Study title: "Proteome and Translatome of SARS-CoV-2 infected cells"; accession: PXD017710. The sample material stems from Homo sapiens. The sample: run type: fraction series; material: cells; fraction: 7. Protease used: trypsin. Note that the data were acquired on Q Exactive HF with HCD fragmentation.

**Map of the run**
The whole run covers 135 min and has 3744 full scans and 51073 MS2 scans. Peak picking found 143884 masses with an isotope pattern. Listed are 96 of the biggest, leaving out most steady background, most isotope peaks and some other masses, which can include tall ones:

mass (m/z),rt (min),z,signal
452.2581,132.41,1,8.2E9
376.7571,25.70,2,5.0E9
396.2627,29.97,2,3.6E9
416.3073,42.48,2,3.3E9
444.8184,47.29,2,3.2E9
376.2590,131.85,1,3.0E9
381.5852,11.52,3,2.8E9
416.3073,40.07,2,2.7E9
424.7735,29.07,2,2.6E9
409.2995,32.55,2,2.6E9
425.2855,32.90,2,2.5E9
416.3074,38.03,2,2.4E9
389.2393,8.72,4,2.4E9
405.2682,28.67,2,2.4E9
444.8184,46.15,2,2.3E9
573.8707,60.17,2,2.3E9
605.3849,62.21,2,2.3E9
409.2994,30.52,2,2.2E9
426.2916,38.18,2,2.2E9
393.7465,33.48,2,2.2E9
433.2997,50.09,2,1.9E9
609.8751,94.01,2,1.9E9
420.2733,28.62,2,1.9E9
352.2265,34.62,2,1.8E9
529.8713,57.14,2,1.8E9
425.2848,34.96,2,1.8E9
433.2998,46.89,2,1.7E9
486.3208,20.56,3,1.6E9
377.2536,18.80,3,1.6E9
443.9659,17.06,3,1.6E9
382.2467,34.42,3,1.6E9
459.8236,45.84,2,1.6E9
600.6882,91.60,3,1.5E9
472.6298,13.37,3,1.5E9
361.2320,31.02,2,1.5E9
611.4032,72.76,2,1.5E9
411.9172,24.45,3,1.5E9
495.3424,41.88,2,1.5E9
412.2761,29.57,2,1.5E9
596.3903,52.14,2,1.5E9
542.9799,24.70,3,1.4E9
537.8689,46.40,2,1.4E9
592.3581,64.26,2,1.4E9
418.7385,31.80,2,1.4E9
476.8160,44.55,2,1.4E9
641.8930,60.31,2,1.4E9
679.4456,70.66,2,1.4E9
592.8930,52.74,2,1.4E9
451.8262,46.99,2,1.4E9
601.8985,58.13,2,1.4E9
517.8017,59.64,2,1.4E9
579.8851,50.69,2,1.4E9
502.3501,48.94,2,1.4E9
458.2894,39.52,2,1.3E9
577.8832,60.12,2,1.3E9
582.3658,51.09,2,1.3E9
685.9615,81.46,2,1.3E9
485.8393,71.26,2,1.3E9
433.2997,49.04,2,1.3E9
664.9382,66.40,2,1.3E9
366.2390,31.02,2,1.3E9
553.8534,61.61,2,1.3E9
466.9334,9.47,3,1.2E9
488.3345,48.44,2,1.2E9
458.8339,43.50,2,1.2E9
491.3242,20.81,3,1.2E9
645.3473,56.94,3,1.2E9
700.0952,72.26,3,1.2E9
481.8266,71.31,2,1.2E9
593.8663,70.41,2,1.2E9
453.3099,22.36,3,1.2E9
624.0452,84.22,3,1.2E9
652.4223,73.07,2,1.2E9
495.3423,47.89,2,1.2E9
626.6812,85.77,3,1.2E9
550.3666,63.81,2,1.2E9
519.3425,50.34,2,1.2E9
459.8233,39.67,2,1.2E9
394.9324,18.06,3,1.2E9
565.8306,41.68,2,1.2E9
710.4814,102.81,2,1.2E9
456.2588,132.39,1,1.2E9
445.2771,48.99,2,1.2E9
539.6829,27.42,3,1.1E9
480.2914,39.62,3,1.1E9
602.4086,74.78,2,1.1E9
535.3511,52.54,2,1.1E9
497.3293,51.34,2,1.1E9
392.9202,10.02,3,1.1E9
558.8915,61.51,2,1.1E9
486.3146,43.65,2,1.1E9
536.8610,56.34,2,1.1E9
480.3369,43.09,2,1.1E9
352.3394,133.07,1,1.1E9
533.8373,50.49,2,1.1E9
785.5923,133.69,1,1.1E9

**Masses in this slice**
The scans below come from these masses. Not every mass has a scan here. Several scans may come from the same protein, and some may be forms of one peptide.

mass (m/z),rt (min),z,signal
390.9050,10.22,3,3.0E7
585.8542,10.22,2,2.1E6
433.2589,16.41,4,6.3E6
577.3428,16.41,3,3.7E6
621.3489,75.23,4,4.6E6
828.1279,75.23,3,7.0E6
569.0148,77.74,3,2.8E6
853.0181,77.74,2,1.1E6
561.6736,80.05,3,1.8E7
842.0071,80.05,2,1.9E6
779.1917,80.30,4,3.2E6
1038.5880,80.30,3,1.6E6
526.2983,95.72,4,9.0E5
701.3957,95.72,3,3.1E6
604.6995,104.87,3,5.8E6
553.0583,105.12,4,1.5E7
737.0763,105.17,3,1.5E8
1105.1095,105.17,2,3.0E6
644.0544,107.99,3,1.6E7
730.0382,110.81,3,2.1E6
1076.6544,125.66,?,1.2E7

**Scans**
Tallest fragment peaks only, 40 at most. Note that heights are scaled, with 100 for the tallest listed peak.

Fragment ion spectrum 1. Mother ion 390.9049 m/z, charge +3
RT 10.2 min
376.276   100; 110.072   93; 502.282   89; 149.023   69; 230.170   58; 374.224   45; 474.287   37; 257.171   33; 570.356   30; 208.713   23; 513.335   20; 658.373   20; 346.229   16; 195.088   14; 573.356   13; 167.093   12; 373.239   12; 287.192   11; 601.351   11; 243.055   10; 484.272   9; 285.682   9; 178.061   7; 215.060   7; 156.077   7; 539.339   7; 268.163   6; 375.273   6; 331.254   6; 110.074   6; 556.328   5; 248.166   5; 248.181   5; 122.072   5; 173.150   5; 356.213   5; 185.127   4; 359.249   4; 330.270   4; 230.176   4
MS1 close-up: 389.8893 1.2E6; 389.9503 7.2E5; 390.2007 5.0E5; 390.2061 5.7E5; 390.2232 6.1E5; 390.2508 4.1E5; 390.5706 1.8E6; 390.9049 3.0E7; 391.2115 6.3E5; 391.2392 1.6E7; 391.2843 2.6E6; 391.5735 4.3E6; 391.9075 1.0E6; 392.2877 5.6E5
Ions assigned: immonium H = 110.072, int GH-CO = 167.093, int GH = 195.088, intact tag = 230.170, y2++ = 257.171, y3++ = 285.682, b1 = 287.192, a2 = 346.229, b2-H2O = 356.213, y1-NH3 = 359.249, b2 = 374.224, y1 = 376.276, a3 = 474.287, b3-H2O = 484.272, b3 = 502.282, y2 = 513.335, y3 = 570.356, a4 = 573.356, b4 = 601.351, b5 = 658.373
Candidates: {"(tmt)-GSQVGHK(tmt)": "confident, 99%"}
Protein: RRP12-like protein (RRP12, Q5JTH9)

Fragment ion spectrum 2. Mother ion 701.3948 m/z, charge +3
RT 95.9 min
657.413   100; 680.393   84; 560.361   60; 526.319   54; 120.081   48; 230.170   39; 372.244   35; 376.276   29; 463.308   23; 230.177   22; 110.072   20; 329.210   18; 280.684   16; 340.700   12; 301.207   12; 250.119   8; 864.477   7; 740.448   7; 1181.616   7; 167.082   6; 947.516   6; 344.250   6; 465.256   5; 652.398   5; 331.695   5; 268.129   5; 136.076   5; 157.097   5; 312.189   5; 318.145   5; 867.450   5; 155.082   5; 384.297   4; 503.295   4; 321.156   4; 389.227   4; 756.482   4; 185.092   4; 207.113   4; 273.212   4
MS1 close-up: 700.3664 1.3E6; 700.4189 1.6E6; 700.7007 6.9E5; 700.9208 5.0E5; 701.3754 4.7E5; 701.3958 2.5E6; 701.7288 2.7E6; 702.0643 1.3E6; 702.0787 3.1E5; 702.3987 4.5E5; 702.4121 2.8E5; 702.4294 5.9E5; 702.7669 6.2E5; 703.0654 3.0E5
Ions assigned: immonium F = 120.081, int PG = 155.082, int PS-CO = 157.097, int PS-H2O = 167.082, int PS = 185.092, intact tag = 230.170, a1 = 273.212, y3++ = 280.684, b1 = 301.207, y4++ = 329.210, a2 = 344.250, b2 = 372.244, y1 = 376.276, y2 = 463.308, b4 = 526.319, y3 = 560.361, a6 = 652.398, y4 = 657.413, b6 = 680.393, y5 = 756.482, b8 = 864.477, b9-H2O = 947.516, b11-H2O = 1181.616
Candidates: {"(tmt)-AAPGPGPSTFSFVPPSK(tmt)": "confident, 99%"}
Protein: Nuclear pore complex protein Nup214 (NUP214, P35658)

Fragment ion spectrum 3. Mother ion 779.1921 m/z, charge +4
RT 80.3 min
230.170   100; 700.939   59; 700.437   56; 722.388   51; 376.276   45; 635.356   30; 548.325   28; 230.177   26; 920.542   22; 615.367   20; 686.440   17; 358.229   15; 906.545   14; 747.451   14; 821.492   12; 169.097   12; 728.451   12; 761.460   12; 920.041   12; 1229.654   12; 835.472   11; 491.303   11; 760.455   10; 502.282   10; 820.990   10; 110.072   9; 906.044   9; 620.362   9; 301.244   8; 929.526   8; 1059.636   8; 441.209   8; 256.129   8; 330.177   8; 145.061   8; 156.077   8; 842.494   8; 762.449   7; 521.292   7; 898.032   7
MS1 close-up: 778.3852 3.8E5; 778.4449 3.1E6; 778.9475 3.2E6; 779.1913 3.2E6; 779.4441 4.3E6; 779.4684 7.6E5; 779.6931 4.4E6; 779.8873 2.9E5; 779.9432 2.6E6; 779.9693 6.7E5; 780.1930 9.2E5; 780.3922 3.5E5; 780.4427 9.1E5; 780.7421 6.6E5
Ions assigned: int GS = 145.061, int PA = 169.097, intact tag = 230.170, int GPT = 256.129, b1 = 358.229, y1 = 376.276, int PASGQ = 441.209, y2 = 491.303, b3 = 502.282, y3 = 548.325, b4 = 615.367, y4 = 635.356, b9++ = 700.437, b9++ isotope = 700.939, y5 = 722.388, b5 = 728.451, b12++ = 820.990, b12++ isotope = 821.492, y6 = 835.472, b6 = 842.494, b14++ = 920.041, b14++ isotope = 920.542, b7 = 929.526
Candidates: {"(tmt)-QGSLINSLK(tmt)PSGPTPASGQLSSGDK(tmt)": "confident, 99%"}
Protein: Nuclear pore complex protein Nup214 (NUP214, P35658)

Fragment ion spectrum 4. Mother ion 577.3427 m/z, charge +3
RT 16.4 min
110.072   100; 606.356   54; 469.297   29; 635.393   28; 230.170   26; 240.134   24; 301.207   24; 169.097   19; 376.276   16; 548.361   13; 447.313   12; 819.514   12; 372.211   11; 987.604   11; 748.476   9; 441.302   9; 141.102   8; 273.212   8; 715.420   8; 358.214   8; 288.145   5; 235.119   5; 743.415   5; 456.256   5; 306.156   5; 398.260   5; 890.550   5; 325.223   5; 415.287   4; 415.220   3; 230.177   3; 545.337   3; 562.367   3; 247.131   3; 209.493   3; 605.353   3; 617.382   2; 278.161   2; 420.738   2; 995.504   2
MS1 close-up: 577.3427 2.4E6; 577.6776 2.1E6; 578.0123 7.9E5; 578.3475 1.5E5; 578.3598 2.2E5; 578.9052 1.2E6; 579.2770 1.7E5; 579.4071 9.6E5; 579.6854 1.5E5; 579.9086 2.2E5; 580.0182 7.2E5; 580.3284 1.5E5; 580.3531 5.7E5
Ions assigned: immonium H = 110.072, int PA-CO = 141.102, int PA = 169.097, intact tag = 230.170, int HP = 235.119, int PAA = 240.134, a1 = 273.212, b1 = 301.207, int PAH = 306.156, b5++ = 372.211, y1 = 376.276, b2 = 398.260, b6++ = 420.738, a3 = 441.302, y2 = 447.313, b7++ = 456.256, b3 = 469.297, y3 = 548.361, b4 = 606.356, y4-H2O = 617.382, y4 = 635.393, a5 = 715.420, b5 = 743.415, y5 = 748.476, y6 = 819.514, y7 = 890.550, y8 = 987.604
Candidates: {"(tmt)-APAHHPAAISTAK(tmt)": "confident, 99%"}
Protein: RRP12-like protein (RRP12, Q5JTH9)

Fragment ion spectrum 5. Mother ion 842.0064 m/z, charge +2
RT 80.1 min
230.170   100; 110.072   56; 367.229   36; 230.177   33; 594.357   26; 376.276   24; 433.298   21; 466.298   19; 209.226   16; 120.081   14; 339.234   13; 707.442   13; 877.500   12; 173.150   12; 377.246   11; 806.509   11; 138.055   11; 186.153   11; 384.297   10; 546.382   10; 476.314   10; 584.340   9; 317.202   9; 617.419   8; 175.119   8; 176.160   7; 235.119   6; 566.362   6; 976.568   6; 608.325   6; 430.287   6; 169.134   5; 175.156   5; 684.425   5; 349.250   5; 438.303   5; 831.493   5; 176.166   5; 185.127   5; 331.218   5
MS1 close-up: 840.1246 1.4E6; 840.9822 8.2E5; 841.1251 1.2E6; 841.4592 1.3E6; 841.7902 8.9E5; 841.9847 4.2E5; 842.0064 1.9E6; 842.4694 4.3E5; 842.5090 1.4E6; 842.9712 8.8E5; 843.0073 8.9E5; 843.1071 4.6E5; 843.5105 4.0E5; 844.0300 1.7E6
Ions assigned: immonium H = 110.072, int AI = 185.127, intact tag = 230.170, a1 = 339.234, b1 = 367.229, y1 = 376.276, y2 = 433.298, a2 = 438.303, b2 = 466.298, y3 = 546.382, a3 = 566.362, b3 = 594.357, y4 = 617.419, b4 = 707.442, b5 = 806.509, y6 = 877.500, y7 = 976.568
Candidates: {"(tmt)-HVQLVMEAIGK(tmt)": "confident, 99%"}
Protein: RRP12-like protein (RRP12, Q5JTH9)

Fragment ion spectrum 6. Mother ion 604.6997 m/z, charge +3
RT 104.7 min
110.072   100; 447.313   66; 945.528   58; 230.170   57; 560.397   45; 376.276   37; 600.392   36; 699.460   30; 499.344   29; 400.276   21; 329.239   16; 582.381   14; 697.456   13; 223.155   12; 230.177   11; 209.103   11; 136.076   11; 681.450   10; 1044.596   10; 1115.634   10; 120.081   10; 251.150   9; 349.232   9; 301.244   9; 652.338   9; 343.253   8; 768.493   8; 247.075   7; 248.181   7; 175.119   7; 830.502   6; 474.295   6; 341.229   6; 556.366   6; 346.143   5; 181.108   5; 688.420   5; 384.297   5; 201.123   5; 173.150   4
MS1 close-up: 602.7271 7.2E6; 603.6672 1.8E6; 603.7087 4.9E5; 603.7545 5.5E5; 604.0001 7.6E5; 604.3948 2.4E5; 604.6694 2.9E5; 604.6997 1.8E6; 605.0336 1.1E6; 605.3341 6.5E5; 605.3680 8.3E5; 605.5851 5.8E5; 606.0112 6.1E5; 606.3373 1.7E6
Ions assigned: immonium H = 110.072, int AH-CO = 181.108, int VT = 201.123, int AH = 209.103, int HL-CO = 223.155, intact tag = 230.170, int MD = 247.075, int HL = 251.150, a1 = 301.244, b1 = 329.239, int VMD = 346.143, y4++ = 349.232, y1 = 376.276, b2 = 400.276, y2 = 447.313, b3 = 499.344, y3 = 560.397, b4-H2O = 582.381, b4 = 600.392, b5-H2O = 681.450, y4 = 697.456, b5 = 699.460, y5 = 768.493, b6 = 830.502, b7 = 945.528, b8 = 1044.596, b9 = 1115.634
Candidates: {"(tmt)-VAVTVMDVAHLAK(tmt)": "confident, 99%"}
Protein: RRP12-like protein (RRP12, Q5JTH9)

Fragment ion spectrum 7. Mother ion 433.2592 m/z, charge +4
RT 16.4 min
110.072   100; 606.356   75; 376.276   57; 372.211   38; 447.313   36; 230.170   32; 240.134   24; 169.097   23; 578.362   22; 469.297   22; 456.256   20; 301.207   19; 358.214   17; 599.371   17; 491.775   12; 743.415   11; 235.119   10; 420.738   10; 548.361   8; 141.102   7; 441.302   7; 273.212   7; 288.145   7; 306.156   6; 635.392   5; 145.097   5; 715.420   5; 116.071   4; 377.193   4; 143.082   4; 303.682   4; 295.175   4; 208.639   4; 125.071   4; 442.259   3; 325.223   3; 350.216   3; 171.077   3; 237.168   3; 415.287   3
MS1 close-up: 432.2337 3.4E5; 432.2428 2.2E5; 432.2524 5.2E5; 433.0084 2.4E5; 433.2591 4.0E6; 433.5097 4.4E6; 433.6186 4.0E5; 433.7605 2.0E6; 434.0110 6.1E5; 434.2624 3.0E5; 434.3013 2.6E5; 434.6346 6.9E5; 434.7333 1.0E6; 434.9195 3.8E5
Same neutral mass as scan 4, at another charge and at about the same time. Shared peaks include that scan's b5, b5++, b6++, b7++, y1, y2, y3 and y4.
Ions assigned: immonium H = 110.072, int PA-CO = 141.102, int AA = 143.082, int PA = 169.097, intact tag = 230.170, int HP = 235.119, int PAA = 240.134, a1 = 273.212, b1 = 301.207, b4++ = 303.682, int PAH = 306.156, b5++ = 372.211, y1 = 376.276, int HPAA = 377.193, b6++ = 420.738, a3 = 441.302, y2 = 447.313, b7++ = 456.256, b3 = 469.297, b8++ = 491.775, y3 = 548.361, a4 = 578.362, b4 = 606.356, y4 = 635.392, a5 = 715.420, b5 = 743.415
Candidates: {"(tmt)-APAHHPAAISTAK(tmt)": "confident, 99%"}
Protein: RRP12-like protein (RRP12, Q5JTH9)

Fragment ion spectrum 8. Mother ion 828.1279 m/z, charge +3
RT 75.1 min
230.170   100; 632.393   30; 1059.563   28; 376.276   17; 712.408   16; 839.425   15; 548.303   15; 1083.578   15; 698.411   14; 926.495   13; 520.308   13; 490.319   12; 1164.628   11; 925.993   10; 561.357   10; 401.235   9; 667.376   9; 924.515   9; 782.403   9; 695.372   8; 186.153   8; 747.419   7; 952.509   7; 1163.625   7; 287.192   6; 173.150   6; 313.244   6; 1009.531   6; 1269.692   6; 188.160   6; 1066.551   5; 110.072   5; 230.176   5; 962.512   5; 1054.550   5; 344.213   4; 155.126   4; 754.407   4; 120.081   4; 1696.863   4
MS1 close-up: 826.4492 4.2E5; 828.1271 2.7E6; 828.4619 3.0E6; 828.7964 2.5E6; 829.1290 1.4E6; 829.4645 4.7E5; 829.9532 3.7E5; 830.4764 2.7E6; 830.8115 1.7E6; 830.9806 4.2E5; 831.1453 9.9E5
Ions assigned: immonium F = 120.081, intact tag = 230.170, b1 = 287.192, b2 = 344.213, y1 = 376.276, b3 = 401.235, y2 = 490.319, a4 = 520.308, b4 = 548.303, y3 = 561.357, y4 = 632.393, a5 = 667.376, b5 = 695.372, b11++ = 712.408, y5 = 747.419, a6 = 754.407, b6 = 782.403, b7 = 839.425, a8 = 924.515, b15++ = 925.993, b15++ isotope = 926.495, b8 = 952.509, y7 = 962.512, b9 = 1009.531, y8 = 1059.563, b10 = 1066.551
Candidates: {"(tmt)-GGGFFSGLGGK(tmt)PSQDAANK(tmt)": "confident, 99%"}
Protein: Nuclear pore complex protein Nup214 (NUP214, P35658)

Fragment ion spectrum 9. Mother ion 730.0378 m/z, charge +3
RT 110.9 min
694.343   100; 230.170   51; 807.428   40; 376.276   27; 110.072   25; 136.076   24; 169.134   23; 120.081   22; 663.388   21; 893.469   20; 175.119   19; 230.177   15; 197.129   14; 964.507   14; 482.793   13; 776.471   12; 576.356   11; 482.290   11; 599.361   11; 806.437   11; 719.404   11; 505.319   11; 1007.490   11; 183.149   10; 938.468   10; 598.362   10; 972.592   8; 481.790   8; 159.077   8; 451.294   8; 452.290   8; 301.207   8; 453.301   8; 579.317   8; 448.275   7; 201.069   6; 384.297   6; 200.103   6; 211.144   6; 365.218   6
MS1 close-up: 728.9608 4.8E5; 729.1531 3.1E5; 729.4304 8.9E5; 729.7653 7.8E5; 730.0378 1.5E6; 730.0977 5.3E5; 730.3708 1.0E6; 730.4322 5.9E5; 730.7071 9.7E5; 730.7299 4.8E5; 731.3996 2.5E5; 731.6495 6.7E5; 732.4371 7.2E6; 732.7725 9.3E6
Ions assigned: immonium F = 120.081, int SA = 159.077, y1 = 175.119, int AQ = 200.103, intact tag = 230.170, b1 = 301.207, b2 = 448.275, b3 = 579.317, b4 = 694.343, y7 = 719.404, y8 = 806.437, b5 = 807.428, y9 = 893.469, b6 = 938.468, y10 = 964.507, b7-H2O = 1007.490
Candidates: {"(tmt)-AFMDIMSAQASSGSTSVLR": "confident, 99%"}
Protein: RRP12-like protein (RRP12, Q5JTH9)

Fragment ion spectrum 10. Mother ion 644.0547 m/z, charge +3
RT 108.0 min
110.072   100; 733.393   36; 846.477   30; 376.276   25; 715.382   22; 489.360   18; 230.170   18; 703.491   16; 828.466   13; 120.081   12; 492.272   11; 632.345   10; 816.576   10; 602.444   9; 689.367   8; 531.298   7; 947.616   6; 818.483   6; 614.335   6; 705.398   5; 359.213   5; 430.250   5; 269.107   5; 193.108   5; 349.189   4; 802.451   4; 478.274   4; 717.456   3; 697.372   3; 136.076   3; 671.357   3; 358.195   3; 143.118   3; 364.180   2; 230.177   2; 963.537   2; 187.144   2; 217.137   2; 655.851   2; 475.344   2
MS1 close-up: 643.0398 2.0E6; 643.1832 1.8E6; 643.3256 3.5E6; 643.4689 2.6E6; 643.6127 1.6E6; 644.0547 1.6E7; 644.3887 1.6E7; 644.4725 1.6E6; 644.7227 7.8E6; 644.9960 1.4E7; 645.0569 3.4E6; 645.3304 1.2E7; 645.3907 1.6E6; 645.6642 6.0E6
Ions assigned: immonium H = 110.072, intact tag = 230.170, int HM = 269.107, b1 = 359.213, y1 = 376.276, b2 = 430.250, y2 = 489.360, b7++ = 492.272, b3 = 531.298, y3 = 602.444, b9++ = 614.335, b4 = 632.345, b10-H2O++ = 655.851, y4 = 703.491, a5 = 705.398, b5-H2O = 715.382, b5 = 733.393, y5 = 816.576, a6 = 818.483, b6-H2O = 828.466, b6 = 846.477, y6 = 947.616
Candidates: {"(tmt)-EATTTLHMLTLLK(tmt)": "confident, 99%"}
Protein: RRP12-like protein (RRP12, Q5JTH9)

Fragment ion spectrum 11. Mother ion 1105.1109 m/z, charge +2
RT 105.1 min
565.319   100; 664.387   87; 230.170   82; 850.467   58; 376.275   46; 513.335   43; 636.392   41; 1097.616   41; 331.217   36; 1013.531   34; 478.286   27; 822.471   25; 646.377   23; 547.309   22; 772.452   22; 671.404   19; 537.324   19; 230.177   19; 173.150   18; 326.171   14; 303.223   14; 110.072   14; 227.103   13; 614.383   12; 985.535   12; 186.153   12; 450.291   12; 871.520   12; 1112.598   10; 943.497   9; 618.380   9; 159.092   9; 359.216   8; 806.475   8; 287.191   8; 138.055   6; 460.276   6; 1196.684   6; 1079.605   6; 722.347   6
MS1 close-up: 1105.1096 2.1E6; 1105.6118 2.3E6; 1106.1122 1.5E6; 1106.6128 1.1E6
Ions assigned: immonium H = 110.072, immonium W = 159.092, int PE = 227.103, intact tag = 230.170, a1 = 303.223, int VPE = 326.171, b1 = 331.217, y1 = 376.275, a2 = 450.291, b2-H2O = 460.276, b2 = 478.286, y2 = 513.335, a3 = 537.324, b3-H2O = 547.309, b3 = 565.319, y3 = 614.383, a4 = 636.392, b4-H2O = 646.377, b4 = 664.387, y4 = 671.404, y5 = 772.452, a5 = 822.471, b5 = 850.467, y6 = 871.520, a6 = 985.535, b6 = 1013.531, y8-H2O = 1079.605, y8 = 1097.616, b7 = 1112.598, y9 = 1196.684
Candidates: {"(tmt)-TFSVWYVPEVTGTHK(tmt)": "confident, 99%"}
Protein: Filamin-A (FLNA, P21333)

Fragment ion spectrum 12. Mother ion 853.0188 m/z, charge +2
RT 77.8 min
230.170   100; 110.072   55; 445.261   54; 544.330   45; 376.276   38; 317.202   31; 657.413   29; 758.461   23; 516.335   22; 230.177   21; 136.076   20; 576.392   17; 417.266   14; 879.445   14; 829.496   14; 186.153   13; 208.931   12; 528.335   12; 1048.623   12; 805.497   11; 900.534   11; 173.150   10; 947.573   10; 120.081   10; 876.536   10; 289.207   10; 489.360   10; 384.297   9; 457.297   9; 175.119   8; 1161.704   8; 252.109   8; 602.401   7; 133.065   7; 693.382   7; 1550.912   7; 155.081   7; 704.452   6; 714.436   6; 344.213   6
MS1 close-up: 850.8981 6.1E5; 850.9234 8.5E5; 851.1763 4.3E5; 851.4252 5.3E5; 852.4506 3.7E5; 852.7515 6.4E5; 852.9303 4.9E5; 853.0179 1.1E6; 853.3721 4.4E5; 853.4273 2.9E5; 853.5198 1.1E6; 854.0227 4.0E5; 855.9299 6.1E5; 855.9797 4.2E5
Ions assigned: intact tag = 230.170, a1 = 289.207, b1 = 317.202, y1 = 376.276, a2 = 417.266, b2 = 445.261, y2 = 489.360, a3 = 516.335, b3 = 544.330, y3 = 576.392, b4 = 657.413, y4 = 704.452, b5 = 758.461, y5 = 805.497, b6 = 829.496, y6 = 876.536, b7 = 900.534, y7 = 947.573, y8 = 1048.623, y9 = 1161.704
Candidates: {"(tmt)-SQVLTAATQSLK(tmt)": "confident, 99%"}
Protein: RRP12-like protein (RRP12, Q5JTH9)

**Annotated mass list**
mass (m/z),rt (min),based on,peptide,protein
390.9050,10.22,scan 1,(tmt)-GSQVGHK(tmt),RRP12
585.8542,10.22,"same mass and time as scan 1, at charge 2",(tmt)-GSQVGHK(tmt),RRP12
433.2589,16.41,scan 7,(tmt)-APAHHPAAISTAK(tmt),RRP12
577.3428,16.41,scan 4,(tmt)-APAHHPAAISTAK(tmt),RRP12
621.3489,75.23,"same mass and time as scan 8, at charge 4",(tmt)-GGGFFSGLGGK(tmt)PSQDAANK(tmt),NUP214
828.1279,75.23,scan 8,(tmt)-GGGFFSGLGGK(tmt)PSQDAANK(tmt),NUP214
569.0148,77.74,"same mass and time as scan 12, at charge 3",(tmt)-SQVLTAATQSLK(tmt),RRP12
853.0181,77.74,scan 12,(tmt)-SQVLTAATQSLK(tmt),RRP12
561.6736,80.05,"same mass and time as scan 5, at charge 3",(tmt)-HVQLVMEAIGK(tmt),RRP12
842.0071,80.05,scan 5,(tmt)-HVQLVMEAIGK(tmt),RRP12
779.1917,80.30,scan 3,(tmt)-QGSLINSLK(tmt)PSGPTPASGQLSSGDK(tmt),NUP214
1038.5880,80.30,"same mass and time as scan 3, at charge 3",(tmt)-QGSLINSLK(tmt)PSGPTPASGQLSSGDK(tmt),NUP214
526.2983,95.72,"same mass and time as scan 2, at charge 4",(tmt)-AAPGPGPSTFSFVPPSK(tmt),NUP214
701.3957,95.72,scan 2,(tmt)-AAPGPGPSTFSFVPPSK(tmt),NUP214
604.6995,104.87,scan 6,(tmt)-VAVTVMDVAHLAK(tmt),RRP12
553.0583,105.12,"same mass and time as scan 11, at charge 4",(tmt)-TFSVWYVPEVTGTHK(tmt),FLNA
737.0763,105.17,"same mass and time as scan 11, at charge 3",(tmt)-TFSVWYVPEVTGTHK(tmt),FLNA
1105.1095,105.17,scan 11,(tmt)-TFSVWYVPEVTGTHK(tmt),FLNA
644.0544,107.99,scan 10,(tmt)-EATTTLHMLTLLK(tmt),RRP12
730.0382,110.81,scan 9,(tmt)-AFMDIMSAQASSGSTSVLR,RRP12
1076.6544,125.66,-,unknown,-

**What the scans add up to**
- Scans 1, 4, 5, 6, 7, 9, 10 and 12: 7 peptides of RRP12-like protein (RRP12, Q5JTH9). These scans cover residues 193-211, 274-286, 300-312, 429-440, 968-991 and 1283-1289 of its 1297 residues.
- Scans 2, 3 and 8: 3 peptides of Nuclear pore complex protein Nup214 (NUP214, P35658). These scans cover residues 511-527, 1165-1189 and 1882-1900 of its 2090 residues.